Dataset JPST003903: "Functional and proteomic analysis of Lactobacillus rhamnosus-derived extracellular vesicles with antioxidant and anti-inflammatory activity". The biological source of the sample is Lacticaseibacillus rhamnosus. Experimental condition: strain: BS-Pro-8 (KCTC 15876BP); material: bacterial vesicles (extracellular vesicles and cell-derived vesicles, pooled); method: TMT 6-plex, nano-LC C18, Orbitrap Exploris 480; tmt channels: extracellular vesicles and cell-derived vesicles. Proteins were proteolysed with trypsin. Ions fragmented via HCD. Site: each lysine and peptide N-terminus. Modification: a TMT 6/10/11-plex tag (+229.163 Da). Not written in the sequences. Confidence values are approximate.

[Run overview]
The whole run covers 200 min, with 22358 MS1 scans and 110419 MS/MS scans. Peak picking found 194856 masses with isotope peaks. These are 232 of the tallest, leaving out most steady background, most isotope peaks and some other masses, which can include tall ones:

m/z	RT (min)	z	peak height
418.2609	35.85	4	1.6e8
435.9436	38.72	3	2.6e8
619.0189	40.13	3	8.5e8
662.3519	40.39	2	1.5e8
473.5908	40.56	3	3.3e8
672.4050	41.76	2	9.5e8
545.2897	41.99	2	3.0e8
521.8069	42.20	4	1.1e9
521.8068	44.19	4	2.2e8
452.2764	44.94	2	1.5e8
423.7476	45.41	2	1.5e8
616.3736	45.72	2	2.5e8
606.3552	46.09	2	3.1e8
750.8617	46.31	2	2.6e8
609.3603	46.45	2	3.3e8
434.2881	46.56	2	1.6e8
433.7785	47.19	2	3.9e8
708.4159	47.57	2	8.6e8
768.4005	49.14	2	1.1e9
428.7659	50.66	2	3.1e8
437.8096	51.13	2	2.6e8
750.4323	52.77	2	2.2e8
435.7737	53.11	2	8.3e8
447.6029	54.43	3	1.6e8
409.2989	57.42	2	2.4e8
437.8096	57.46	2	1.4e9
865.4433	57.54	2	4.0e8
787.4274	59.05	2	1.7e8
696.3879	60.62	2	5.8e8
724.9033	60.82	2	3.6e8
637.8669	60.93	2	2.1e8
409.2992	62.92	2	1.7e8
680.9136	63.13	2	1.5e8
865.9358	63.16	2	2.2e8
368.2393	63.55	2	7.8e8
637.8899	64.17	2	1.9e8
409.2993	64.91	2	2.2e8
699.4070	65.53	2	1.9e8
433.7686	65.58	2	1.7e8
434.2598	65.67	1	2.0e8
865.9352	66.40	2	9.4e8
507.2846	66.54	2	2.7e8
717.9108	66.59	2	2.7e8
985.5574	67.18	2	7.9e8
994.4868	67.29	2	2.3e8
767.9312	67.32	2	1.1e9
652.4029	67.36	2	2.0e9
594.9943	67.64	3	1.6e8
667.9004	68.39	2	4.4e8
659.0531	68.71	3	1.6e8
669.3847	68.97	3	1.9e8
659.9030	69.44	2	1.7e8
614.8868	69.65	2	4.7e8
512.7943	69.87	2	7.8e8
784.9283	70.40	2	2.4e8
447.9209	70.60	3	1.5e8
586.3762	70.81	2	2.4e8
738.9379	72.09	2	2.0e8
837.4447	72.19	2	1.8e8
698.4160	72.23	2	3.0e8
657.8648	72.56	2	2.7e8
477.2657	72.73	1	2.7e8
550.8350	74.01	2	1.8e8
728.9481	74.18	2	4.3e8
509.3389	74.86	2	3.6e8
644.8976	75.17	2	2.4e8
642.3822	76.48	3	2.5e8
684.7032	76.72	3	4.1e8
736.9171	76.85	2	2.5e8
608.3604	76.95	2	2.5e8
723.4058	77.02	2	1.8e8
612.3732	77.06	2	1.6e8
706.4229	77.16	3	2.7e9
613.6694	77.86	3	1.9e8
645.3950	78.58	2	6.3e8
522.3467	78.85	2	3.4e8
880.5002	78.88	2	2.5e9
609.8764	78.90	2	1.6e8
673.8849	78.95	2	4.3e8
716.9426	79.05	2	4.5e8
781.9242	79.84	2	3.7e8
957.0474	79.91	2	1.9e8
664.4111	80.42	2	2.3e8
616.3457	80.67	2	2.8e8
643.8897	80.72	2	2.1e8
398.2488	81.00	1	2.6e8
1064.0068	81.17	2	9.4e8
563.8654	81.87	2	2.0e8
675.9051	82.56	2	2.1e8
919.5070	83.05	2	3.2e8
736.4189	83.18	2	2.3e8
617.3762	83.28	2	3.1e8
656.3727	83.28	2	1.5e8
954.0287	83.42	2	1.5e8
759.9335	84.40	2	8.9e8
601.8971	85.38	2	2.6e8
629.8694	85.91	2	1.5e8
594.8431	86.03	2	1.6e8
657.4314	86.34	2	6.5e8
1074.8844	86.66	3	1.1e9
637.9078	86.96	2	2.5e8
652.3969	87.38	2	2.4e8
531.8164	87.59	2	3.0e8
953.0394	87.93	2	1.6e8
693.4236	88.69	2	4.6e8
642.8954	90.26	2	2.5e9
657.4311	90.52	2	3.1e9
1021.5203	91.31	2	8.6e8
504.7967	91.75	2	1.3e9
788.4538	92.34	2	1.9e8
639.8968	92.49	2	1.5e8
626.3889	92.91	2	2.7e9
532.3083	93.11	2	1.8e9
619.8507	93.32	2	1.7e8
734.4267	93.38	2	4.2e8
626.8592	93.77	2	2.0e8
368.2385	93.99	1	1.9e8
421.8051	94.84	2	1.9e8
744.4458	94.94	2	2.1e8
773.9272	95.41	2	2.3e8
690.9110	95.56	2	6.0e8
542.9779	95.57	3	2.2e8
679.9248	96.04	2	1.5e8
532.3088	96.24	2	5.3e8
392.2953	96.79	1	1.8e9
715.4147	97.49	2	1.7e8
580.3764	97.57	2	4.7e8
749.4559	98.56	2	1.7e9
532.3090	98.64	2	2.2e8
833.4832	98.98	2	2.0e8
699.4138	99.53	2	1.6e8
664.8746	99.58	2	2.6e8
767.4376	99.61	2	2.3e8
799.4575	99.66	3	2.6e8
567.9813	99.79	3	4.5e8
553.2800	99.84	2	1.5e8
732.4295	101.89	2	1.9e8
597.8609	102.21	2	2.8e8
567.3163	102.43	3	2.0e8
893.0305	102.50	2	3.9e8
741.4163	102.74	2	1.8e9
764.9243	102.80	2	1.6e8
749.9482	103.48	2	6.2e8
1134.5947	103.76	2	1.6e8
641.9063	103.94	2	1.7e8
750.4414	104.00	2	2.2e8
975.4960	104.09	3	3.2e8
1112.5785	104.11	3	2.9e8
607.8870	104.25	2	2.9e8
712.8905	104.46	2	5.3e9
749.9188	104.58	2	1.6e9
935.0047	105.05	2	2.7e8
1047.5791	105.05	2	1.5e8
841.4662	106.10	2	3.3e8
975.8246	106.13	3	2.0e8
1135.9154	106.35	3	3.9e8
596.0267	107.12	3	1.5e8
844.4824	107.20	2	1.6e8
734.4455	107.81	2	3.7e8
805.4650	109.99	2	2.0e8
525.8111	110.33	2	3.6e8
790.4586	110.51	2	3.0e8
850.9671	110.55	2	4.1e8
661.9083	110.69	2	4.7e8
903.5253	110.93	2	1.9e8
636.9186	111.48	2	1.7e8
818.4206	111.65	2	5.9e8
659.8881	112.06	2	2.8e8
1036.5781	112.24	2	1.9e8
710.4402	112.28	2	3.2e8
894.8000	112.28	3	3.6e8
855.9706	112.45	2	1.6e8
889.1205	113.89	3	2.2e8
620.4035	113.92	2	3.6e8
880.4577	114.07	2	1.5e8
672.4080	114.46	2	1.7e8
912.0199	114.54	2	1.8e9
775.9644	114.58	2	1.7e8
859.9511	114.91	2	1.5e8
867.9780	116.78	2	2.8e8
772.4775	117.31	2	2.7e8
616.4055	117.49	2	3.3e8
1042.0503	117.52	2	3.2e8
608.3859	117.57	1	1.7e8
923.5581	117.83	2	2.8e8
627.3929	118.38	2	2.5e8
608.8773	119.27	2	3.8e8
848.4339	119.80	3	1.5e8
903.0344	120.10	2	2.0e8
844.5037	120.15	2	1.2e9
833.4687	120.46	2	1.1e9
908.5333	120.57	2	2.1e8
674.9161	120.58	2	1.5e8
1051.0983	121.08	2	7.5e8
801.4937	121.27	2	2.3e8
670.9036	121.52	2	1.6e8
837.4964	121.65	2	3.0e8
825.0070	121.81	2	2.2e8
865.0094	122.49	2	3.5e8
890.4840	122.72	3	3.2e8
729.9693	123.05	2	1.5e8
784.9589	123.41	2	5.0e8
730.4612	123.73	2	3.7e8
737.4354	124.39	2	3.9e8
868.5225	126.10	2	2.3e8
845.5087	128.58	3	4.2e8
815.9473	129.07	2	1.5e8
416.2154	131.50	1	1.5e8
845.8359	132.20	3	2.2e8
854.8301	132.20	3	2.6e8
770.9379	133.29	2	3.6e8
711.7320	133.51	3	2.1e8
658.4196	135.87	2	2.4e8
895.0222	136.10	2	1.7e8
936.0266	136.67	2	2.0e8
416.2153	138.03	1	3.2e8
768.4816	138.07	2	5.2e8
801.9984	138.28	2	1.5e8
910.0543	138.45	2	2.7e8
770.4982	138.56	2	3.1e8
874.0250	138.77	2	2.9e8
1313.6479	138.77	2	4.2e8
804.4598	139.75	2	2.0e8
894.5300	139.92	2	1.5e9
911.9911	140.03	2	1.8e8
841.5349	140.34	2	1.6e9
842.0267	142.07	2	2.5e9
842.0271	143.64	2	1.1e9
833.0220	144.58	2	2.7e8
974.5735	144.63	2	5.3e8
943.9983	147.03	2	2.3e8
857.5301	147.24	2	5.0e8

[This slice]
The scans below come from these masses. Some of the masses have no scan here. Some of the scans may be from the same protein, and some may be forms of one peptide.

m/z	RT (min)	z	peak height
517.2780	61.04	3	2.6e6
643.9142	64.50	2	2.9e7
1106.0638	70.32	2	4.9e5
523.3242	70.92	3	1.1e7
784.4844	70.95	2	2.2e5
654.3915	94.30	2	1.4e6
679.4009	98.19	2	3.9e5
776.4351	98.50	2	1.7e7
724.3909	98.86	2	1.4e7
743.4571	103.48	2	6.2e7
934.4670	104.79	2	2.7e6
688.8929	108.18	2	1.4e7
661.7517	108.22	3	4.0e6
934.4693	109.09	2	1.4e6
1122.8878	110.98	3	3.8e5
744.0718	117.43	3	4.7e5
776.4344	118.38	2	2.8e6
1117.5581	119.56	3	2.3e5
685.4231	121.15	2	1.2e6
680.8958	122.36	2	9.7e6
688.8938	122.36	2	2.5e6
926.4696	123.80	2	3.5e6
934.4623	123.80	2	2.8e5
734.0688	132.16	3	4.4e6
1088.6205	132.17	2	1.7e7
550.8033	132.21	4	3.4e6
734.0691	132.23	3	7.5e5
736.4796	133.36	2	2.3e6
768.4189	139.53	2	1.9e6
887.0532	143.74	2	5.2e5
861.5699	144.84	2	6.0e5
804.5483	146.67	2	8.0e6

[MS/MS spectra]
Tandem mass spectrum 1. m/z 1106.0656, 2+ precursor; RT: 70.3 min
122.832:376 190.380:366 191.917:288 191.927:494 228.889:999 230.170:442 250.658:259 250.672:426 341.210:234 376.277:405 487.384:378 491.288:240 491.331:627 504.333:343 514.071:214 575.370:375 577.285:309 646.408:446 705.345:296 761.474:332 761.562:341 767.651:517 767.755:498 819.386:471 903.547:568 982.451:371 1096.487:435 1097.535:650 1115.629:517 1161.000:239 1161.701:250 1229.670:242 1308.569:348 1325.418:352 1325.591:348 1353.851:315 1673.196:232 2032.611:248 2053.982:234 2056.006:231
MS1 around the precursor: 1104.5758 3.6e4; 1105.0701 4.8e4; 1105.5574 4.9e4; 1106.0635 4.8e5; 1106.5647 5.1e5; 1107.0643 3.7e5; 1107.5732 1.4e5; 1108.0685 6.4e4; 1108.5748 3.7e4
Fragment ions:
- 376.277: y_1 +K
- 504.333: y_2 +Q
- 575.370: y_3 +A
- 646.408: y_4 +A
- 903.547: y_7 +GTV
- 1115.629: y_9 +PD
- 1229.670: y_10 +N
- 577.285: b_3 +SME
- 705.345: b_4 +Q
- 819.386: b_5 +N
- 982.451: b_6 +Y
- 1096.487: b_7 +N
- 1308.569: b_9 +PD
- 1097.535: precursor-NH3++
- 230.170: cleaved tag
Peptide: SMEQNYNPDGTVAAQK
Reliability: very strong
From: Glycosyltransferase (E6L36_03375, A0AB74IAD0)

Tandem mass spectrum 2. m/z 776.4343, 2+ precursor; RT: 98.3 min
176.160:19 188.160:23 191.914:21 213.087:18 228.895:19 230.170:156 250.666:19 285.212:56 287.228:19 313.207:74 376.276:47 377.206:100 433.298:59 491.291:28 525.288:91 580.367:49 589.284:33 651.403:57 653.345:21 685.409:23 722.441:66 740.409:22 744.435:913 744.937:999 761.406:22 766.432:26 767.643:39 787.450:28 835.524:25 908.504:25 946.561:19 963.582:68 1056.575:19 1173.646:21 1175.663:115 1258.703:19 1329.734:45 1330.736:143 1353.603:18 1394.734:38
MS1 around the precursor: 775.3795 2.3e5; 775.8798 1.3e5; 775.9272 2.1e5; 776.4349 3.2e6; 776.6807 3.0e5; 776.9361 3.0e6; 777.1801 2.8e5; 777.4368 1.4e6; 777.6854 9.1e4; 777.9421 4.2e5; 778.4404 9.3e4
Fragment ions:
- 376.276: y_1 +K
- 433.298: y_2 +G
- 580.367: y_3 +F
- 651.403: y_4 +A
- 722.441: y_5 +A
- 835.524: y_6 +L
- 963.582: y_7 +Q
- 1175.663: y_9 +PD
- 377.206: b_1 +M[+15.9949]
- 589.284: b_3 +PD
- 946.561: y_7-NH3
- 525.288: b_3-CH4SO
- 653.345: b_4-CH4SO
- 766.432: b_5-CH4SO
- 908.504: b_7-CH4SO
- 744.435: precursor-CH4SO++
- 230.170: cleaved tag
- 744.937: precursor-CH4SO++ isotope
Peptide: M[+15.9949]PDQLAAFGK
Reliability: very strong
From: N5-carboxyaminoimidazole ribonucleotide mutase (purE, A0A7Y7QFD8)

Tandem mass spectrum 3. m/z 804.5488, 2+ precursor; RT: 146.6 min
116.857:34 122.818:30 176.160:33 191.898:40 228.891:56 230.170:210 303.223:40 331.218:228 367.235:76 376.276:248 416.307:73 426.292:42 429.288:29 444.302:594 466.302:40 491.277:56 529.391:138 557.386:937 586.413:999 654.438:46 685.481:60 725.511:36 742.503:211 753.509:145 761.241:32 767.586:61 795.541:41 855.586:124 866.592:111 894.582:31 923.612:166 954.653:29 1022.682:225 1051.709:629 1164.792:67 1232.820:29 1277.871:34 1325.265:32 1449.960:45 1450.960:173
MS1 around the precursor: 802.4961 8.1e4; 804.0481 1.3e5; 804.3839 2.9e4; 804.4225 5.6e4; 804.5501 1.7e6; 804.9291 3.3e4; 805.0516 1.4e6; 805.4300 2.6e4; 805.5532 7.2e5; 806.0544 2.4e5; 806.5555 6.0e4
Fragment ions:
- 376.276: y_1 +K
- 586.413: y_3 +PI
- 685.481: y_4 +V
- 742.503: y_5 +G
- 855.586: y_6 +I
- 954.653: y_7 +V
- 1051.709: y_8 +P
- 1164.792: y_9 +L
- 1277.871: y_10 +L
- 331.218: b_1 +T
- 444.302: b_2 +L
- 557.386: b_3 +L
- 654.438: b_4 +P
- 753.509: b_5 +V
- 866.592: b_6 +I
- 923.612: b_7 +G
- 1022.682: b_8 +V
- 1232.820: b_10 +PI
- 426.292: b_2-H2O
- 303.223: a_1
- 416.307: a_2
- 529.391: a_3
- 725.511: a_5
- 795.541: precursor-H2O++
- 367.235: int. PVIG
- 466.302: int. PVIGV
- 230.170: cleaved tag
Peptide: TLLPVIGVPIK
Reliability: very strong
From: N5-carboxyaminoimidazole ribonucleotide mutase (purE, A0A7Y7QFD8)

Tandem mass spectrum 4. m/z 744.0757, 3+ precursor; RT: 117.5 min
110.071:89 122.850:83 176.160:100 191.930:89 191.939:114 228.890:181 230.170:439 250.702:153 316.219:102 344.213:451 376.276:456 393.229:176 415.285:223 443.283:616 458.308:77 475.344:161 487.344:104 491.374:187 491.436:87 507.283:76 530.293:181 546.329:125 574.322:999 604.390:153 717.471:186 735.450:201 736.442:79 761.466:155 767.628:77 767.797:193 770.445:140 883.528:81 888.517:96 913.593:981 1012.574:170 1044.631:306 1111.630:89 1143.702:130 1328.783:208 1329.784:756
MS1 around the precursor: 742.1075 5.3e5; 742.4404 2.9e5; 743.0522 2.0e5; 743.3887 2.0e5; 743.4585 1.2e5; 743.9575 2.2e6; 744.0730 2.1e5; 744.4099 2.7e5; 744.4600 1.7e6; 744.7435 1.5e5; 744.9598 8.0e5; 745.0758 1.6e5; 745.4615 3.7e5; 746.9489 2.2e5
Fragment ions:
- 458.308: y_4
- 888.517: y_8
- 393.229: b_1 +Y
- 530.293: b_2 +H
- 507.283: b_7++
- 770.445: y_7-NH3
- 110.071: immonium H
- 230.170: cleaved tag
Peptide: YHVVGIDNNTTTIDLLGR
Reliability: strong
From: Glycosyltransferase (E6L36_03375, A0AB74IAD0)

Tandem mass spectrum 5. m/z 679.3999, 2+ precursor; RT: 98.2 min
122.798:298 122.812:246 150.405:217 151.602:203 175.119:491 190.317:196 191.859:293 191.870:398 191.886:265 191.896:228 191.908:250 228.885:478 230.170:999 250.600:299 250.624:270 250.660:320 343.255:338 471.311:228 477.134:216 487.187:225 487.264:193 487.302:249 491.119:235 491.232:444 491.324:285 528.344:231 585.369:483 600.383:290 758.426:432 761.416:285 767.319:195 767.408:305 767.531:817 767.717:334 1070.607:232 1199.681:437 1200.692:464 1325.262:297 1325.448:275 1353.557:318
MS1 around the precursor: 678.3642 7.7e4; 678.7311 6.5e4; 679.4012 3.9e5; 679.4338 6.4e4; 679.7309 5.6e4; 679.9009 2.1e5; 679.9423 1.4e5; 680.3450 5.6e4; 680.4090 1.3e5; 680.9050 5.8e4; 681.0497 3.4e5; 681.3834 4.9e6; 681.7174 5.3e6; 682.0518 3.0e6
Fragment ions:
- 175.119: y_1 +R
- 487.302: y_4 +AQL
- 600.383: y_5 +L
- 343.255: b_1 +L
- 471.311: b_2 +Q
- 758.426: b_5 +TAD
- 1070.607: b_8 +LAQ
- 230.170: cleaved tag
Peptide: LQTADLAQLR
Reliability: moderate
From: tRNA(Met) cytidine acetate ligase (tmcAL, A0A508Z5B5), if the peptide is right

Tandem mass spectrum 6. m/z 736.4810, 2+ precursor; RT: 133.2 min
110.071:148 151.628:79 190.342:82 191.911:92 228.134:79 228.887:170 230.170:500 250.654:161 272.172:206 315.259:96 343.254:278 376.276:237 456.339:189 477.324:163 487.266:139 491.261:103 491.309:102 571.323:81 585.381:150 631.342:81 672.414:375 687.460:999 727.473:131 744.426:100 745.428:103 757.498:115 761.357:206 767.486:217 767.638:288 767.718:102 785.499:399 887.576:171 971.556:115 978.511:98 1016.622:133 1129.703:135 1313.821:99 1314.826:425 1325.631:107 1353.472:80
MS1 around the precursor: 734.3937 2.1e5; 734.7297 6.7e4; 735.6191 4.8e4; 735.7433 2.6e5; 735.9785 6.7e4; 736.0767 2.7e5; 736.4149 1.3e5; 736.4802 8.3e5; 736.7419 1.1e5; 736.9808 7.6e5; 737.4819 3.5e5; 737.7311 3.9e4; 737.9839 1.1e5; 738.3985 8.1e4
Fragment ions:
- 376.276: y_1 +K
- 477.324: y_2 +T
- 687.460: y_4 +PL
- 887.576: y_6 +SI
- 1016.622: y_7 +E
- 1129.703: y_8 +L
- 343.254: b_1 +L
- 456.339: b_2 +L
- 585.381: b_3 +E
- 672.414: b_4 +S
- 785.499: b_5 +I
- 767.486: b_5-H2O
- 315.259: a_1
- 757.498: a_5
- 727.473: precursor-H2O++
- 230.170: cleaved tag
Peptide: LLESIPLTK
Reliability: very strong
From: Glycosyltransferase (E6L36_03375, A0AB74IAD0)

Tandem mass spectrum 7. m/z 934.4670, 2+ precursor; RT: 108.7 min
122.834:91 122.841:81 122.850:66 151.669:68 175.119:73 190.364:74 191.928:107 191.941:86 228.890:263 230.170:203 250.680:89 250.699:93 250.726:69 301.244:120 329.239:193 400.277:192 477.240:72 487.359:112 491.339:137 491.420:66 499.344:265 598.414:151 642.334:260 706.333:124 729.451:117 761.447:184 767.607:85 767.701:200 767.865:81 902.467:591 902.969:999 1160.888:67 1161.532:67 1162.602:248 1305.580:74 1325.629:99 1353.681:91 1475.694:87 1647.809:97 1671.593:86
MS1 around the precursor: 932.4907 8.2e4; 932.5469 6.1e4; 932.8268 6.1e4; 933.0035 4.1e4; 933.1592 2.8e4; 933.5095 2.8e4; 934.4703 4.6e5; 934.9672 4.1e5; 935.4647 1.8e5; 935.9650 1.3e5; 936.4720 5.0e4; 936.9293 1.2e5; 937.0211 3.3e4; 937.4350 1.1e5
Fragment ions:
- 175.119: y_1 +R
- 706.333: y_5
- 329.239: b_1 +V
- 400.277: b_2 +A
- 499.344: b_3 +V
- 598.414: b_4 +V
- 729.451: b_5 +M
- 1162.602: b_10
- 642.334: y_5-CH4SO
- 1475.694: y_14-CH4SO
- 301.244: a_1
- 902.467: precursor-CH4SO++
- 230.170: cleaved tag
- 902.969: precursor-CH4SO++ isotope
Peptide: VAVVMGSSSDWPTM[+15.9949]R
Reliability: very strong
From: N5-carboxyaminoimidazole ribonucleotide mutase (purE, A0A7Y7QFD8)

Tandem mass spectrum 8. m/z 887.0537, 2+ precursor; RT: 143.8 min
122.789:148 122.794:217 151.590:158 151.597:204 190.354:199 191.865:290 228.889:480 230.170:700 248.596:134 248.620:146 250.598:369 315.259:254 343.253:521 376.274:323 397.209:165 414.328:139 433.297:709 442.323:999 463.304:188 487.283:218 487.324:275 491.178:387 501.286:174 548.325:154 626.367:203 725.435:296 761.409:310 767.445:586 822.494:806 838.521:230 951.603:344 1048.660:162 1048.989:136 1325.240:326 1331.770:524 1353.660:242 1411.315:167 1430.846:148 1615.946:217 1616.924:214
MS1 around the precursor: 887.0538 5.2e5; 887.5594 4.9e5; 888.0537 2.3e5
Fragment ions:
- 376.274: y_1 +K
- 463.304: y_2 +S
- 626.367: y_3 +Y
- 822.494: y_5 +PV
- 1331.770: y_10
- 1430.846: y_11 +V
- 343.253: b_1 +I
- 442.323: b_2 +V
- 725.435: b_5 +PAD
- 838.521: b_6 +L
- 951.603: b_7 +I
- 1048.660: b_8 +P
- 315.259: a_1
- 414.328: a_2
- 397.209: int. PADL
- 230.170: cleaved tag
Peptide: IVPADLIPVYSK
Reliability: very strong
From: tRNA(Met) cytidine acetate ligase (tmcAL, A0A508Z5B5)

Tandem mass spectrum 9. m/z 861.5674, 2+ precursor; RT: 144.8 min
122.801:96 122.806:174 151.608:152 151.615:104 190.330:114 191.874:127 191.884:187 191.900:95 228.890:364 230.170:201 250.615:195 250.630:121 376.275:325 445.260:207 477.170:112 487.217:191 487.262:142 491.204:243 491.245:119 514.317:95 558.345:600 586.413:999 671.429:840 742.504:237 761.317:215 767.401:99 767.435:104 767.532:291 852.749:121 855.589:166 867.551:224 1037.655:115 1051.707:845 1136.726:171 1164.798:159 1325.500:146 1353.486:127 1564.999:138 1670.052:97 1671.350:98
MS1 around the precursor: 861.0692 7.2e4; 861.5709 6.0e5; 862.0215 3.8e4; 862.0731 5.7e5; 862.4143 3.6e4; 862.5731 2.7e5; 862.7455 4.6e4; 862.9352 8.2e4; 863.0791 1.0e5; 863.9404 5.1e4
Against scan 3, the neutral mass is about 114.04 Da heavier. The peaks in common include scan 3's y_1, y_3, y_5, y_6, y_8 and y_9. Moved by the same mass: scan 3's b_1 to 445.260 (b_2 here), b_2 to 558.345 (b_3 here), b_3 to 671.429 (b_4 here), b_5 to 867.551 (b_6 here), b_7 to 1037.655 (b_8 here).
Fragment ions:
- 376.275: y_1 +K
- 586.413: y_3 +PI
- 742.504: y_5 +GV
- 855.589: y_6 +I
- 1051.707: y_8 +PV
- 1164.798: y_9 +L
- 445.260: b_2 +NT
- 558.345: b_3 +L
- 671.429: b_4 +L
- 867.551: b_6 +PV
- 1037.655: b_8 +IG
- 1136.726: b_9 +V
- 230.170: cleaved tag
Peptide: NTLLPVIGVPIK
Reliability: very strong
From: N5-carboxyaminoimidazole ribonucleotide mutase (purE, A0A7Y7QFD8)

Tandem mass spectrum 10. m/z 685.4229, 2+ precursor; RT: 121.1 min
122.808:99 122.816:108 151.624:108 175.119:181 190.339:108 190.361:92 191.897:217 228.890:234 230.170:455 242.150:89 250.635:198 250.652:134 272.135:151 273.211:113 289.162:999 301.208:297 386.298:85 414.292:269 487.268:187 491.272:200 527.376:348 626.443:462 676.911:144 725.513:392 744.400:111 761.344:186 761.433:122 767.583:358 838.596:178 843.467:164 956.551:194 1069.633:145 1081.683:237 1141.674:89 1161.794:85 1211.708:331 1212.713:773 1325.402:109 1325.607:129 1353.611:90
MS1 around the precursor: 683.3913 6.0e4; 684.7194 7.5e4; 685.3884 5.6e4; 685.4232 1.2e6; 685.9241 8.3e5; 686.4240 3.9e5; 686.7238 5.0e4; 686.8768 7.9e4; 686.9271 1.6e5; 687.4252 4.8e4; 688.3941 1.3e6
Fragment ions:
- 175.119: y_1 +R
- 289.162: y_2 +N
- 744.400: y_6
- 843.467: y_7 +V
- 956.551: y_8 +L
- 1069.633: y_9 +I
- 301.208: b_1 +A
- 414.292: b_2 +I
- 527.376: b_3 +L
- 626.443: b_4 +V
- 725.513: b_5 +V
- 838.596: b_6 +L
- 1081.683: b_8 +QD
- 272.135: y_2-NH3
- 273.211: a_1
- 386.298: a_2
- 676.911: precursor-NH3++
- 242.150: int. LQ
- 230.170: cleaved tag
Peptide: AILVVLQDNR
Reliability: very strong
From: Glycosyltransferase (E6L36_03375, A0AB74IAD0)

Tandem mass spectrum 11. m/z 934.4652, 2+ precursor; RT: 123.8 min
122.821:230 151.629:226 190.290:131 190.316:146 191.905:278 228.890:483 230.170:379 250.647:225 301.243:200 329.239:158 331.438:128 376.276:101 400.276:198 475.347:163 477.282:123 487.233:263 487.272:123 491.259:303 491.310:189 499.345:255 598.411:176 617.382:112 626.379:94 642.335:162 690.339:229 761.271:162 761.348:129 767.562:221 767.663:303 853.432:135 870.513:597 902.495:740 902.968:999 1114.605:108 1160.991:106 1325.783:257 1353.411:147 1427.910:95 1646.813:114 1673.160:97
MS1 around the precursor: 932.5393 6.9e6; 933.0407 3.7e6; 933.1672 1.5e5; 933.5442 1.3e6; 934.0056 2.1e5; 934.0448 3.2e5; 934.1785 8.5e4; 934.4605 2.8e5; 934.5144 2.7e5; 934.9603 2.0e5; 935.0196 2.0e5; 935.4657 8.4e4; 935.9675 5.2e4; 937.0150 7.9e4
Same precursor as scan 7, but 15 min later. A modification may sit on another residue here, which would move the fragments between the two sites. Shared peaks include that scan's b_1, b_2, b_3 and b_4.
Fragment ions:
- 690.339: y_5
- 329.239: b_1 +V
- 400.276: b_2 +A
- 499.345: b_3 +V
- 598.411: b_4 +V
- 487.233: y_4-NH3
- 761.348: y_14-H2O++
- 301.243: a_1
- 230.170: cleaved tag
Peptide: VAVVM[+15.9949]GSSSDWPTMR
Reliability: strong
From: N5-carboxyaminoimidazole ribonucleotide mutase (purE, A0A7Y7QFD8)

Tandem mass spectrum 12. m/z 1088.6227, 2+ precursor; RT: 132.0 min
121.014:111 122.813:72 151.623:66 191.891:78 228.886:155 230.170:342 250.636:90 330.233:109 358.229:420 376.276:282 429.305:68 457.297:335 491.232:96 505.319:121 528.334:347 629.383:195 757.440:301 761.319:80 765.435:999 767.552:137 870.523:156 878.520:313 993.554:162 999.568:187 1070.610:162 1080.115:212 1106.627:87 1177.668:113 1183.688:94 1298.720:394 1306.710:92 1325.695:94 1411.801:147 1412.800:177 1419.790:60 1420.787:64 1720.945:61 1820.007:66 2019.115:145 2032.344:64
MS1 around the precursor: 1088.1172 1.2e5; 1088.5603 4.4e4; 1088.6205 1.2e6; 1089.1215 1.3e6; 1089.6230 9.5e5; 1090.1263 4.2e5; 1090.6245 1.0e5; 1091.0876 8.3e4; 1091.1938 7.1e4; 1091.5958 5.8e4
Fragment ions:
- 376.276: y_1 +K
- 505.319: y_2 +E
- 765.435: y_4 +PY
- 878.520: y_5 +I
- 993.554: y_6 +D
- 1106.627: y_7 +L
- 1177.668: y_8 +A
- 1306.710: y_9 +E
- 1419.790: y_10 +L
- 358.229: b_1 +Q
- 457.297: b_2 +V
- 528.334: b_3 +A
- 629.383: b_4 +T
- 757.440: b_5 +Q
- 870.523: b_6 +L
- 999.568: b_7 +E
- 1070.610: b_8 +A
- 1183.688: b_9 +L
- 1298.720: b_10 +D
- 1411.801: b_11 +I
- 330.233: a_1
- 429.305: a_2
- 230.170: cleaved tag
- 1412.800: b_11 isotope
- 1420.787: y_10 isotope
Peptide: QVATQLEALDIPYEK
Reliability: very strong
From: N5-carboxyaminoimidazole ribonucleotide mutase (purE, A0A7Y7QFD8)

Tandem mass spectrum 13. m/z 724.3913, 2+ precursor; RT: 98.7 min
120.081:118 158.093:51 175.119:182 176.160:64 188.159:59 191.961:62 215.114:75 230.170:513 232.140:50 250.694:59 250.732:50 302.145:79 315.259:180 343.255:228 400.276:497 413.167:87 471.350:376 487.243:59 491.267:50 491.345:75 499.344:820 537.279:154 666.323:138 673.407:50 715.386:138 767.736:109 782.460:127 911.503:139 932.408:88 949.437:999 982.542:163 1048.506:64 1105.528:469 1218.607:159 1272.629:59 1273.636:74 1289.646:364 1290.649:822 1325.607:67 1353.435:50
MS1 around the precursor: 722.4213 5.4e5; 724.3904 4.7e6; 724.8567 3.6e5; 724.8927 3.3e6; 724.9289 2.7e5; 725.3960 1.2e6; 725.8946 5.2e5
Fragment ions:
- 175.119: y_1 +R
- 232.140: y_2 +G
- 537.279: y_5 +AFS
- 666.323: y_6 +E
- 949.437: y_9 +PGE
- 1048.506: y_10 +V
- 1105.528: y_11 +G
- 343.255: b_1 +L
- 400.276: b_2 +G
- 499.344: b_3 +V
- 782.460: b_6 +PGE
- 911.503: b_7 +E
- 982.542: b_8 +A
- 158.093: y_1-NH3
- 215.114: y_2-NH3
- 302.145: y_3-NH3
- 932.408: y_9-NH3
- 315.259: a_1
- 471.350: a_3
- 715.386: precursor-H2O++
- 413.167: int. PGEE
- 120.081: immonium F
- 230.170: cleaved tag
Peptide: LGVPGEEAFSGR
Reliability: very strong
From: Thioredoxin reductase (trxB, A0A171JAH8)

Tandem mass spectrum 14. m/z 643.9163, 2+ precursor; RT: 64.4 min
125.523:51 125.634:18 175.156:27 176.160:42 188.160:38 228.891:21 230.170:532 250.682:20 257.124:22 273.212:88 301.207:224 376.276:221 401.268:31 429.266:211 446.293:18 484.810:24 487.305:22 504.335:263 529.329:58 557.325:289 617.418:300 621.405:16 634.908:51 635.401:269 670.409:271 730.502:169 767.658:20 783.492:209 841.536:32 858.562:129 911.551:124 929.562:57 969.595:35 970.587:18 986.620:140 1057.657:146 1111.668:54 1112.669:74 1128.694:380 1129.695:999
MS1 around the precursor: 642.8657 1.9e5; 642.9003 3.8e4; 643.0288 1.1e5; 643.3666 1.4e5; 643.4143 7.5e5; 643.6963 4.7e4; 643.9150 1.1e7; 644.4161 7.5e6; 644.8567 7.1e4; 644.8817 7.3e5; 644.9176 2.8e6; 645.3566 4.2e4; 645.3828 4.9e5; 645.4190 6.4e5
Fragment ions:
- 376.276: y_1 +K
- 504.335: y_2 +Q
- 617.418: y_3 +I
- 730.502: y_4 +I
- 858.562: y_5 +Q
- 986.620: y_6 +Q
- 301.207: b_1 +A
- 429.266: b_2 +Q
- 557.325: b_3 +Q
- 670.409: b_4 +I
- 783.492: b_5 +I
- 911.551: b_6 +Q
- 487.305: y_2-NH3
- 841.536: y_5-NH3
- 969.595: y_6-NH3
- 273.212: a_1
- 401.268: a_2
- 529.329: a_3
- 634.908: precursor-H2O++
- 635.401: precursor-NH3++
- 257.124: int. QQ
- 230.170: cleaved tag
Peptide: AQQIIQK
Reliability: very strong
From: Thioredoxin reductase (trxB, A0A171JAH8)

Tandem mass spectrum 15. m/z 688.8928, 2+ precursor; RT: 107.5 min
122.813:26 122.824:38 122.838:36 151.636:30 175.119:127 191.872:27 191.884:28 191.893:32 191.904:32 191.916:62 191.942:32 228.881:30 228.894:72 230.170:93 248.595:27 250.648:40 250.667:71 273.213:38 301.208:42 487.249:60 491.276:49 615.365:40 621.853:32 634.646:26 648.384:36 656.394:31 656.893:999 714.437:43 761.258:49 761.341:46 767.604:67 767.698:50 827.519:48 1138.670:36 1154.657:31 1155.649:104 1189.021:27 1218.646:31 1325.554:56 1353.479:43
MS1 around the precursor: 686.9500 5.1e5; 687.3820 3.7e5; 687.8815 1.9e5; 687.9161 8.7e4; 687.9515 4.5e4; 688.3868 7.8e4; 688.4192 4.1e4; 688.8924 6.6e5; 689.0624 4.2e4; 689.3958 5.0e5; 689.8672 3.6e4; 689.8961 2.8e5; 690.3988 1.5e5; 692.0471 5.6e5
Fragment ions:
- 175.119: y_1 +R
- 301.208: b_1 +A
- 615.365: b_4 +NLS
- 714.437: b_5 +V
- 827.519: b_6 +L
- 1138.670: b_9-CH4SO
- 273.213: a_1
- 656.893: precursor-CH4SO++
- 230.170: cleaved tag
Peptide: ANLSVLM[+15.9949]LDR
Reliability: strong
From: Thioredoxin reductase (trxB, A0A171JAH8)

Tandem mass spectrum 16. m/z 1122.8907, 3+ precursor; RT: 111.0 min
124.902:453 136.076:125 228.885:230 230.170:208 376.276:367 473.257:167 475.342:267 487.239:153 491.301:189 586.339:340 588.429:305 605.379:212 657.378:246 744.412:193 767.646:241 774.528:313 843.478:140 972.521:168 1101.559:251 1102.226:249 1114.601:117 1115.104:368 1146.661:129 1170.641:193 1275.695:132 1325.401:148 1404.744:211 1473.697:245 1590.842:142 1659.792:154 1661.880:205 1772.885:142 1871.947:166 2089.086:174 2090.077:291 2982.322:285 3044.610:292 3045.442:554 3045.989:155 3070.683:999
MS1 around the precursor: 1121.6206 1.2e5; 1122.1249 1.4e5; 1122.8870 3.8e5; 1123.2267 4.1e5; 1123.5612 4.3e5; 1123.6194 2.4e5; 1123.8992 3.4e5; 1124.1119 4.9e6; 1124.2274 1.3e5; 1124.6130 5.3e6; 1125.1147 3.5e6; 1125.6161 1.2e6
Fragment ions:
- 376.276: y_1 +K
- 605.379: y_4 +GAT
- 1170.641: y_9
- 1101.559: precursor-CH4SO+++
- 136.076: immonium Y
- 230.170: cleaved tag
Peptide: M[+15.9949]YDGATQFGAEYAYGNVISVQNHGATK
Reliability: weak
From: Thioredoxin reductase (trxB, A0A171JAH8), if the peptide is right

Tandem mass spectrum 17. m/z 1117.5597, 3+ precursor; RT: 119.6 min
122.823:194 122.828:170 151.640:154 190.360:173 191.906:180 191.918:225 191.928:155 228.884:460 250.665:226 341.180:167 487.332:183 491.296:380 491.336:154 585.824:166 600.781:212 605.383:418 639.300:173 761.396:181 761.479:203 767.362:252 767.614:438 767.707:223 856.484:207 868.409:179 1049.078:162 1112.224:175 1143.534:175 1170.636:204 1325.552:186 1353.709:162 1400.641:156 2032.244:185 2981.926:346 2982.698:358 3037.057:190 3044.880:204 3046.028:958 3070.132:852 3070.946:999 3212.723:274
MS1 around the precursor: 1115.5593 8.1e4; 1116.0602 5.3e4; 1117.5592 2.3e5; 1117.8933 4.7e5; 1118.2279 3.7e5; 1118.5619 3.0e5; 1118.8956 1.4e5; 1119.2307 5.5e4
Fragment ions:
- 605.383: y_4
- 856.484: y_6 +NH
- 1170.636: y_9 +SVQ
- 585.824: y_9++
- 639.300: b_3 +MYD
- 767.362: b_5 +GA
- 868.409: b_6 +T
- 1143.534: b_8 +QF
- 1400.641: b_11 +GAE
Peptide: MYDGATQFGAEYAYGNVISVQNHGATK
Reliability: strong
From: Thioredoxin reductase (trxB, A0A171JAH8)

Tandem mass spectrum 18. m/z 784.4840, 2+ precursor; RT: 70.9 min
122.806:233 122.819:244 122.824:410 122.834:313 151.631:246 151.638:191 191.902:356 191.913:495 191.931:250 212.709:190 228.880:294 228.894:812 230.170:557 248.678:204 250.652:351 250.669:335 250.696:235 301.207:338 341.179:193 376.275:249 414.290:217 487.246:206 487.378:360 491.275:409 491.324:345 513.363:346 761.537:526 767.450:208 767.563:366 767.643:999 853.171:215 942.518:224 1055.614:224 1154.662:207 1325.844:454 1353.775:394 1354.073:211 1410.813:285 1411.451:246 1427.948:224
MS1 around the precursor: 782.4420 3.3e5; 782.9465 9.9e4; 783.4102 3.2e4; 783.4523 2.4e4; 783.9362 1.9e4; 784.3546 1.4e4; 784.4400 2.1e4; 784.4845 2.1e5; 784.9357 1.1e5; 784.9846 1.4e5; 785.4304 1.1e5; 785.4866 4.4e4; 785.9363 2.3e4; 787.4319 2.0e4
Fragment ions:
- 376.275: y_1 +K
- 942.518: y_7
- 1154.662: y_9 +VI
- 301.207: b_1 +A
- 414.290: b_2 +I
- 513.363: b_3 +V
- 1055.614: b_9
- 230.170: cleaved tag
Peptide: AIVIATGAEHK
Reliability: strong
From: Thioredoxin reductase (trxB, A0A171JAH8)

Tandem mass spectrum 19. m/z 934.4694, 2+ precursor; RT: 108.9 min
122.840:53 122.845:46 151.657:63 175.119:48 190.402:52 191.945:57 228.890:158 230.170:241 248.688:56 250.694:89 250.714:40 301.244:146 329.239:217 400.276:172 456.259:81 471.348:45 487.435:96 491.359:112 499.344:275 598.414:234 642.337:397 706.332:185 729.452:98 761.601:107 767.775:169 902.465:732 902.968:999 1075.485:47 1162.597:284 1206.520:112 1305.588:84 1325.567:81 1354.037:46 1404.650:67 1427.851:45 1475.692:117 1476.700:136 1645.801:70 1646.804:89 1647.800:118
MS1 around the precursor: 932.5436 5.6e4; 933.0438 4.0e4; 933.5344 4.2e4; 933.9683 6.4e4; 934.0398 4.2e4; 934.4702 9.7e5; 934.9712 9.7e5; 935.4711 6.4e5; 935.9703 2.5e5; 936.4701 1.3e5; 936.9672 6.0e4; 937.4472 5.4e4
The same precursor as scan 7 and at about the same time. The peaks in common include that scan's b_1, b_2, b_3, b_4, b_5, b_10, y_1 and y_5.
Fragment ions:
- 175.119: y_1 +R
- 706.332: y_5
- 329.239: b_1 +V
- 400.276: b_2 +A
- 499.344: b_3 +V
- 598.414: b_4 +V
- 729.452: b_5 +M
- 1162.597: b_10
- 456.259: y_4-CH4SO
- 642.337: y_5-CH4SO
- 1075.485: y_10-CH4SO
- 1206.520: y_11-CH4SO
- 1305.588: y_12-CH4SO
- 1404.650: y_13-CH4SO
- 1475.692: y_14-CH4SO
- 301.244: a_1
- 471.348: a_3
- 902.465: precursor-CH4SO++
- 230.170: cleaved tag
- 902.968: precursor-CH4SO++ isotope
- 1476.700: y_14-CH4SO isotope
Peptide: VAVVMGSSSDWPTM[+15.9949]R
Reliability: very strong
From: N5-carboxyaminoimidazole ribonucleotide mutase (purE, A0A7Y7QFD8)

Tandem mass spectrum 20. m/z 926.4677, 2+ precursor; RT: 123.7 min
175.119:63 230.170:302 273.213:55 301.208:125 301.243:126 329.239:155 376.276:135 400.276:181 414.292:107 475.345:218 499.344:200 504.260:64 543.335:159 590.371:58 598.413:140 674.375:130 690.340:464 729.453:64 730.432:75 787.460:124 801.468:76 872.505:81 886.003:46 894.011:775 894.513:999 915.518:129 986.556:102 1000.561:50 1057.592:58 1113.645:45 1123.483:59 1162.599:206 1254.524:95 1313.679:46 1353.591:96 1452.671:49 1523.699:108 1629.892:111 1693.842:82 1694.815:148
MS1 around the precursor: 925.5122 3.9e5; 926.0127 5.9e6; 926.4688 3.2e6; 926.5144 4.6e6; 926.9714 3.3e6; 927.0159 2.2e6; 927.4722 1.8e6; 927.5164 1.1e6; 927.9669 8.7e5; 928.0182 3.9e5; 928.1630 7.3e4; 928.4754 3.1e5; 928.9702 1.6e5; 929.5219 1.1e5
Compared with scan 11, the neutral mass is about 15.99 Da lighter. The peaks in common include that scan's b_1, b_2, b_3, b_4 and y_5.
Fragment ions:
- 175.119: y_1 +R
- 504.260: y_4 +PTM
- 690.340: y_5 +W
- 1123.483: y_10
- 1254.524: y_11 +M
- 1353.591: y_12 +V
- 1452.671: y_13 +V
- 1523.699: y_14 +A
- 329.239: b_1 +V
- 400.276: b_2 +A
- 499.344: b_3 +V
- 598.413: b_4 +V
- 729.453: b_5 +M
- 1162.599: b_10
- 301.243: a_1
- 230.170: cleaved tag
Peptide: VAVVMGSSSDWPTMR
Reliability: very strong
From: N5-carboxyaminoimidazole ribonucleotide mutase (purE, A0A7Y7QFD8)
Another precursor seems to contribute: AIEMLQAAGM[+15.9949]DVK, 2+, precursor 926.01. Ions: y_1 376.276, b_2 414.292, y_2 475.345, b_3 543.335, y_3 590.371, b_4 674.375, b_5 787.460, b_6 915.518, b_7 986.556, b_8 1057.592

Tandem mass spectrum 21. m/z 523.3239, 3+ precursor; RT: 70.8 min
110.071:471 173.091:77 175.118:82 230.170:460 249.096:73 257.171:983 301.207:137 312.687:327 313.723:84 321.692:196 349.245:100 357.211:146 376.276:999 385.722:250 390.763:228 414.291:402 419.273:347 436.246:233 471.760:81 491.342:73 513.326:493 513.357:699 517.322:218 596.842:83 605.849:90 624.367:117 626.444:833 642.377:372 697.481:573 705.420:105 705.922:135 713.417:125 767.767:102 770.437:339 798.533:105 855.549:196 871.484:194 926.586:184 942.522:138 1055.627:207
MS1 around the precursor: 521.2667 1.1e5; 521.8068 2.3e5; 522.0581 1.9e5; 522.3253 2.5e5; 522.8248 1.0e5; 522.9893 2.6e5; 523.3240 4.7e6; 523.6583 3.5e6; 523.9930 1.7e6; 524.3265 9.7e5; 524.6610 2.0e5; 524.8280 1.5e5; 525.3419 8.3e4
The same neutral mass as scan 18, in a different charge state and at about the same time. Recurring here: scan 18's b_1, b_2, b_3, b_9, y_1 and y_7.
Fragment ions:
- 376.276: y_1 +K
- 257.171: y_2++ +H
- 642.377: y_3 +E
- 321.692: y_3++
- 713.417: y_4 +A
- 357.211: y_4++
- 770.437: y_5 +G
- 385.722: y_5++
- 871.484: y_6 +T
- 436.246: y_6++
- 942.522: y_7 +A
- 471.760: y_7++
- 301.207: b_1 +A
- 414.291: b_2 +I
- 513.357: b_3 +V
- 626.444: b_4 +I
- 697.481: b_5 +A
- 798.533: b_6 +T
- 855.549: b_7 +G
- 926.586: b_8 +A
- 1055.627: b_9 +E
- 596.842: b_10++ +H
- 624.367: y_3-H2O
- 312.687: y_3-H2O++
- 517.322: precursor-H2O+++
- 173.091: int. AT
- 110.071: immonium H
- 230.170: cleaved tag
Peptide: AIVIATGAEHK
Reliability: very strong
From: Thioredoxin reductase (trxB, A0A171JAH8)

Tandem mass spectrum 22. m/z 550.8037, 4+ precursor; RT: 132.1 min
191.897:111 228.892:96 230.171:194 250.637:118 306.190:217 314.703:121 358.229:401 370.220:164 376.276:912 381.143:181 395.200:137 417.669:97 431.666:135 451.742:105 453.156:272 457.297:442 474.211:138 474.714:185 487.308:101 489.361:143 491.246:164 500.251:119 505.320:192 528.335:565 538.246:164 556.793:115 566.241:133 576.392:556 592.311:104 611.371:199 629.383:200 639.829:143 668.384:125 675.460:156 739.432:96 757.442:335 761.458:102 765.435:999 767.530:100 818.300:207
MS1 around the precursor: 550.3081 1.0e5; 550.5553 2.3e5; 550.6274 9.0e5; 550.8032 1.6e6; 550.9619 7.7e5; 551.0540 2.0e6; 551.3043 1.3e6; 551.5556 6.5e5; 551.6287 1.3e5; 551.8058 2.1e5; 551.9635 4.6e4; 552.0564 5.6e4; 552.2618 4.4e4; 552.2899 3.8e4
Relative to scan 12, the neutral mass is about 23.95 Da heavier. Recurring here: that scan's b_1, b_2, b_3, b_4, b_5, y_1, y_2 and y_4.
Fragment ions:
- 376.276: y_1 +K
- 505.320: y_2 +E
- 668.384: y_3 +Y
- 765.435: y_4 +P
- 358.229: b_1 +Q
- 457.297: b_2 +V
- 528.335: b_3 +A
- 629.383: b_4 +T
- 757.442: b_5 +Q
- 487.308: y_2-H2O
- 500.251: y_6-H2O++
- 556.793: y_7-H2O++
- 592.311: y_8-H2O++
- 611.371: b_4-H2O
- 739.432: b_5-H2O
- 453.156: int. EALD[+23.9581]
- 230.171: cleaved tag
Peptide: QVATQLEALDIPYEK plus an aluminium ion in place of three protons (+23.958 Da), site not determined
Reliability: strong
From: N5-carboxyaminoimidazole ribonucleotide mutase (purE, A0A7Y7QFD8)

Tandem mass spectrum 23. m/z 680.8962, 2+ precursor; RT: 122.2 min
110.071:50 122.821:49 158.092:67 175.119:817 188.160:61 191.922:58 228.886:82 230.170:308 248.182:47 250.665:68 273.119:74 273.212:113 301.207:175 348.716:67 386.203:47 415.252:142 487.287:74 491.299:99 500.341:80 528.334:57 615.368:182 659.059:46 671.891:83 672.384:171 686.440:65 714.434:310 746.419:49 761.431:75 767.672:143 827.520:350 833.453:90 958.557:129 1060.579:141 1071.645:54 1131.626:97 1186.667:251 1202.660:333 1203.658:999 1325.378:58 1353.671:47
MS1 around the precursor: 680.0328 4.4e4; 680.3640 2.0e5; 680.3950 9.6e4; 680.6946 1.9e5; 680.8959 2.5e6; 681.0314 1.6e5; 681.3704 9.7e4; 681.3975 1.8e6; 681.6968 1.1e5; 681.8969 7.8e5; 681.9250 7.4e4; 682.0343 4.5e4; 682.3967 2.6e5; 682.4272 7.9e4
Against scan 15, this peptide measures about 15.99 Da lighter. Shared peaks include that scan's b_1, b_4, b_5, b_6 and y_1.
Fragment ions:
- 175.119: y_1 +R
- 746.419: y_6
- 833.453: y_7 +S
- 1060.579: y_9 +NL
- 301.207: b_1 +A
- 415.252: b_2 +N
- 528.334: b_3 +L
- 615.368: b_4 +S
- 714.434: b_5 +V
- 827.520: b_6 +L
- 958.557: b_7 +M
- 1071.645: b_8 +L
- 1186.667: b_9 +D
- 158.092: y_1-NH3
- 273.119: y_2-NH3
- 386.203: y_3-NH3
- 273.212: a_1
- 500.341: a_3
- 686.440: a_5
- 671.891: precursor-H2O++
- 672.384: precursor-NH3++
- 230.170: cleaved tag
Peptide: ANLSVLMLDR
Reliability: very strong
From: Thioredoxin reductase (trxB, A0A171JAH8)

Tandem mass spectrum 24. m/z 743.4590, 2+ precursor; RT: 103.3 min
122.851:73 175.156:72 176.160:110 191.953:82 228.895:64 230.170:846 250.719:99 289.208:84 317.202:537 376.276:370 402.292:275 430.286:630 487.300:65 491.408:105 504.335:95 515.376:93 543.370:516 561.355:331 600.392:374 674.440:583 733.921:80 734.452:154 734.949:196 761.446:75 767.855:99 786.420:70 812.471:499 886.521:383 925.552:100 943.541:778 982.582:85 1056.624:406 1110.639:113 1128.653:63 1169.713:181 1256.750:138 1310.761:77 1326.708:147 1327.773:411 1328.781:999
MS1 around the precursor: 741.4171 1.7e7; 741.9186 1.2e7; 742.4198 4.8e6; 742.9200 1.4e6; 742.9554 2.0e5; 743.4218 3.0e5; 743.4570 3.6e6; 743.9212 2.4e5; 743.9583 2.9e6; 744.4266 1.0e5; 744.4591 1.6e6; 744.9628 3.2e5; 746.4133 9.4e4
Fragment ions:
- 376.276: y_1 +K
- 504.335: y_2 +Q
- 561.355: y_3 +G
- 674.440: y_4 +L
- 886.521: y_6 +PD
- 943.541: y_7 +G
- 1056.624: y_8 +L
- 1169.713: y_9 +I
- 317.202: b_1 +S
- 430.286: b_2 +I
- 543.370: b_3 +L
- 600.392: b_4 +G
- 812.471: b_6 +PD
- 925.552: b_7 +L
- 982.582: b_8 +G
- 1110.639: b_9 +Q
- 289.208: a_1
- 402.292: a_2
- 515.376: a_3
- 734.452: precursor-H2O++
- 734.949: precursor-NH3++
- 230.170: cleaved tag
Peptide: SILGPDLGQK
Reliability: very strong
From: Thioredoxin reductase (trxB, A0A171JAH8)

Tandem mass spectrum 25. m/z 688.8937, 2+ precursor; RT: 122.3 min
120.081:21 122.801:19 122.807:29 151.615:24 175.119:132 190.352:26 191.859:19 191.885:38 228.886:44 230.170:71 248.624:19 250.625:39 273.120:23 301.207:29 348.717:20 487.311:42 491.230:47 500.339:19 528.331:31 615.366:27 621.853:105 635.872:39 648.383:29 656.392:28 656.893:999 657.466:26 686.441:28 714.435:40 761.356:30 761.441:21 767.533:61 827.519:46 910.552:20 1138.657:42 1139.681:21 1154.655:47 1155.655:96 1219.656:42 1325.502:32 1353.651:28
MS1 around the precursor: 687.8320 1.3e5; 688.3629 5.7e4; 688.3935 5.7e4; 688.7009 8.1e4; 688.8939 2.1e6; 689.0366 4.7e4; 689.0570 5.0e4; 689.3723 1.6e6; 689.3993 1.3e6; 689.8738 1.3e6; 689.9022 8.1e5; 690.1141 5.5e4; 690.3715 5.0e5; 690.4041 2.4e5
The same precursor as scan 15, but 15 min later. Shared peaks include scan 15's b_1, b_4, b_5, b_6 and y_1.
Fragment ions:
- 175.119: y_1 +R
- 301.207: b_1 +A
- 528.331: b_3 +NL
- 615.366: b_4 +S
- 714.435: b_5 +V
- 827.519: b_6 +L
- 273.120: y_2-NH3
- 910.552: b_7-CH4SO
- 500.339: a_3
- 686.441: a_5
- 656.893: precursor-CH4SO++
- 230.170: cleaved tag
Peptide: ANLSVLM[+15.9949]LDR
Reliability: strong
From: Thioredoxin reductase (trxB, A0A171JAH8)

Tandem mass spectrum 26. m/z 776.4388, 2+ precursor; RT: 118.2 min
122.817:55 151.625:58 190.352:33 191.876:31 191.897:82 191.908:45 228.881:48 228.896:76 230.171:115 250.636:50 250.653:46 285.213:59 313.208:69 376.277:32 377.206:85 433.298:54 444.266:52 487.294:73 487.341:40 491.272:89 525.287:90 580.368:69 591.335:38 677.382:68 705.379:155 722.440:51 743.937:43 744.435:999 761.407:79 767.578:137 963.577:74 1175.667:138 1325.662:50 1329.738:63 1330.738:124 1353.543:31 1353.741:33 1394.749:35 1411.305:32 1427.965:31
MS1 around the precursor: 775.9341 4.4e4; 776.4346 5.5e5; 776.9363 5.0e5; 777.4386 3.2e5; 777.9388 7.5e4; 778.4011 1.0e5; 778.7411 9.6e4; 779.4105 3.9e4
The same precursor as scan 2, but 20 min later. Recurring here: that scan's b_1, y_1, y_2, y_3, y_5, y_7 and y_9.
Fragment ions:
- 376.277: y_1 +K
- 433.298: y_2 +G
- 580.368: y_3 +F
- 722.440: y_5 +AA
- 963.577: y_7 +QL
- 1175.667: y_9 +PD
- 377.206: b_1 +M[+15.9949]
- 525.287: b_3-CH4SO
- 744.435: precursor-CH4SO++
- 230.171: cleaved tag
Peptide: M[+15.9949]PDQLAAFGK
Reliability: strong
From: N5-carboxyaminoimidazole ribonucleotide mutase (purE, A0A7Y7QFD8)

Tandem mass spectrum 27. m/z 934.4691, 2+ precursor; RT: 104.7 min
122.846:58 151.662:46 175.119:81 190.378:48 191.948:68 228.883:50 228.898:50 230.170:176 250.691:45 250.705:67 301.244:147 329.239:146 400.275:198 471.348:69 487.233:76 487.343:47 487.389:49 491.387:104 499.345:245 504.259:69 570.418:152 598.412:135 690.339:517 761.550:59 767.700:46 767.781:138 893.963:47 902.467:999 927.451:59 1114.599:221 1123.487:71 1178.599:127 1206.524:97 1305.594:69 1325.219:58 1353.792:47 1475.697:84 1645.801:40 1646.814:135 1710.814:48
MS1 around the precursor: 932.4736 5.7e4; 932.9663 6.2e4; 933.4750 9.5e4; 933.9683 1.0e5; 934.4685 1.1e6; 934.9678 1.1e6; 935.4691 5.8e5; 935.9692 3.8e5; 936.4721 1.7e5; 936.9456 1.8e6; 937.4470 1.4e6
The same precursor as scan 19, but 4 min earlier. A modification may sit on another residue here, which would move the fragments between the two sites. Recurring here: that scan's b_1, b_2, b_3, b_4 and y_1.
Fragment ions:
- 175.119: y_1 +R
- 504.259: y_4 +PTM
- 690.339: y_5 +W
- 1123.487: y_10
- 329.239: b_1 +V
- 400.275: b_2 +A
- 499.345: b_3 +V
- 598.412: b_4 +V
- 1178.599: b_10
- 487.233: y_4-NH3
- 1206.524: y_11-CH4SO
- 1305.594: y_12-CH4SO
- 1475.697: y_14-CH4SO
- 1114.599: b_10-CH4SO
- 301.244: a_1
- 471.348: a_3
- 570.418: a_4
- 902.467: precursor-CH4SO++
- 230.170: cleaved tag
Peptide: VAVVM[+15.9949]GSSSDWPTMR
Reliability: very strong
From: N5-carboxyaminoimidazole ribonucleotide mutase (purE, A0A7Y7QFD8)

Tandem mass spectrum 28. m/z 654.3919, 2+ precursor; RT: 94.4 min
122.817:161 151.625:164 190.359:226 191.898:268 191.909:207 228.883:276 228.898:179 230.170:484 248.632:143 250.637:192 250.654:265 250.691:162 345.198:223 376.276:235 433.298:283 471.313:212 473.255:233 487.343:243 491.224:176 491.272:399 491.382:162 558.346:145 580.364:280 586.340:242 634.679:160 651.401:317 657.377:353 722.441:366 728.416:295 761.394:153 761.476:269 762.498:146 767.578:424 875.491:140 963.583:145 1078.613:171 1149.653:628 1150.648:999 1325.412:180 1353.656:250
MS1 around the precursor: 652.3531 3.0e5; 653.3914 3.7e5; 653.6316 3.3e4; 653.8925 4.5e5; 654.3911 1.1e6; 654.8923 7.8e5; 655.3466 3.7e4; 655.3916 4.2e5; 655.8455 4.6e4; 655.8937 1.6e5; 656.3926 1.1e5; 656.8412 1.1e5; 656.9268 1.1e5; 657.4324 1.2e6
Against scan 2, this peptide measures about 244.08 Da lighter. Recurring here: that scan's y_1, y_2, y_3, y_4, y_5 and y_7. Moved by the same mass: that scan's b_3 to 345.198 (b_1 here).
Fragment ions:
- 376.276: y_1 +K
- 433.298: y_2 +G
- 580.364: y_3 +F
- 651.401: y_4 +A
- 722.441: y_5 +A
- 963.583: y_7 +QL
- 345.198: b_1 +D
- 473.255: b_2 +Q
- 586.340: b_3 +L
- 657.377: b_4 +A
- 728.416: b_5 +A
- 875.491: b_6 +F
- 558.346: a_3
- 230.170: cleaved tag
Peptide: DQLAAFGK
Reliability: very strong
From: N5-carboxyaminoimidazole ribonucleotide mutase (purE, A0A7Y7QFD8)

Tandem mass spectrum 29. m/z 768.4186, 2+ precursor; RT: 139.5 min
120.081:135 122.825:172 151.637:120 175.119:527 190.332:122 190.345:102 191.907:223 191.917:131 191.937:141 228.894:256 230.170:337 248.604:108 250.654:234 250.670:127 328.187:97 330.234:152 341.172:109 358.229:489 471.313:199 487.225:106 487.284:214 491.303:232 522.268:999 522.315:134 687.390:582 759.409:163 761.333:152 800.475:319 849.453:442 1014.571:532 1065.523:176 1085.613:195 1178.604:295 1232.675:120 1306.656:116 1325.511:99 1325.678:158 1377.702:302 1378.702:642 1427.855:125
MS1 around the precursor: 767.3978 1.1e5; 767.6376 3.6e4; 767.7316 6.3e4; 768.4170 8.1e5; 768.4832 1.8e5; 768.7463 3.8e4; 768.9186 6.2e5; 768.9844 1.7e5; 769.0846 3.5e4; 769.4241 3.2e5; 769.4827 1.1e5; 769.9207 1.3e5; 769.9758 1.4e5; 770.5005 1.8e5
Fragment ions:
- 175.119: y_1 +R
- 522.268: y_4 +AFE
- 849.453: y_7 +LVD
- 1065.523: y_9 +TD
- 1178.604: y_10 +I
- 358.229: b_1 +Q
- 471.313: b_2 +I
- 687.390: b_4 +TD
- 800.475: b_5 +L
- 1014.571: b_7 +VD
- 1085.613: b_8 +A
- 1232.675: b_9 +F
- 330.234: a_1
- 759.409: precursor-H2O++
- 328.187: int. DLV
- 120.081: immonium F
- 230.170: cleaved tag
Peptide: QITDLVDAFER
Reliability: very strong
From: Glycosyltransferase (E6L36_03375, A0AB74IAD0)

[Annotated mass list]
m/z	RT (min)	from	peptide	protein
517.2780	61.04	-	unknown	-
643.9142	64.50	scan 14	AQQIIQK	trxB
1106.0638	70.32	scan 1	SMEQNYNPDGTVAAQK	Glycosyltransferase (A0AB74IAD0)
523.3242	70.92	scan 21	AIVIATGAEHK	trxB
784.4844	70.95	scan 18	AIVIATGAEHK	trxB
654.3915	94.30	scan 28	DQLAAFGK	purE
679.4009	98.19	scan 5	LQTADLAQLR (uncertain)	tmcAL, if the peptide is right
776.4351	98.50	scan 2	M[+15.9949]PDQLAAFGK	purE
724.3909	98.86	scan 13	LGVPGEEAFSGR	trxB
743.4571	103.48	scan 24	SILGPDLGQK	trxB
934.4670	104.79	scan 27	VAVVM[+15.9949]GSSSDWPTMR	purE
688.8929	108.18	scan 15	ANLSVLM[+15.9949]LDR	trxB
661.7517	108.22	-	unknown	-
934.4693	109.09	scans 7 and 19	VAVVMGSSSDWPTM[+15.9949]R	purE
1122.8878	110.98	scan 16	M[+15.9949]YDGATQFGAEYAYGNVISVQNHGATK (uncertain)	trxB, if the peptide is right
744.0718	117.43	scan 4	YHVVGIDNNTTTIDLLGR	Glycosyltransferase (A0AB74IAD0)
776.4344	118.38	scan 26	M[+15.9949]PDQLAAFGK	purE
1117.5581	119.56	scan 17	MYDGATQFGAEYAYGNVISVQNHGATK	trxB
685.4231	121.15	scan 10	AILVVLQDNR	Glycosyltransferase (A0AB74IAD0)
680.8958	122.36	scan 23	ANLSVLMLDR	trxB
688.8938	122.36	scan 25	ANLSVLM[+15.9949]LDR	trxB
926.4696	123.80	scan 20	VAVVMGSSSDWPTMR	purE
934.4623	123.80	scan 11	VAVVM[+15.9949]GSSSDWPTMR	purE
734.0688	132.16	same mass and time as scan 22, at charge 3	QVATQLEALDIPYEK and an aluminium ion in place of three protons (+23.958 Da), position not fixed by the fragments	purE
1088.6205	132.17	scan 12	QVATQLEALDIPYEK	purE
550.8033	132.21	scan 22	QVATQLEALDIPYEK and an aluminium ion in place of three protons (+23.958 Da), position not fixed by the fragments	purE
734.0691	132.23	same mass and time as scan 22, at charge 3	QVATQLEALDIPYEK plus an aluminium ion in place of three protons (+23.958 Da), site not determined	purE
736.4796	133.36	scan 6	LLESIPLTK	Glycosyltransferase (A0AB74IAD0)
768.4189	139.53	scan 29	QITDLVDAFER	Glycosyltransferase (A0AB74IAD0)
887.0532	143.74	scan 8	IVPADLIPVYSK	tmcAL
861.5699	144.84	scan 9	NTLLPVIGVPIK	purE
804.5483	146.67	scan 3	TLLPVIGVPIK	purE

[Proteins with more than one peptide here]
- Scans 1, 4, 6, 10 and 29: 5 peptides of Glycosyltransferase (E6L36_03375, A0AB74IAD0). These scans cover residues 81-107, 147-162, 333-343 and 456-465 of its 498 residues.
- Scans 2, 3, 7, 9, 11, 12, 19, 20, 22, 26, 27 and 28: 6 peptides of N5-carboxyaminoimidazole ribonucleotide mutase (purE, A0A7Y7QFD8). These scans cover residues 4-33, 41-50 and 77-88 of its 162 residues.
- Scans 13, 14, 15, 17, 18, 21, 23, 24 and 25: 6 peptides of Thioredoxin reductase (trxB, A0A171JAH8). These scans cover residues 26-35, 56-92, 105-115, 117-128 and 180-186 of its 315 residues. Scan 16 may belong here too.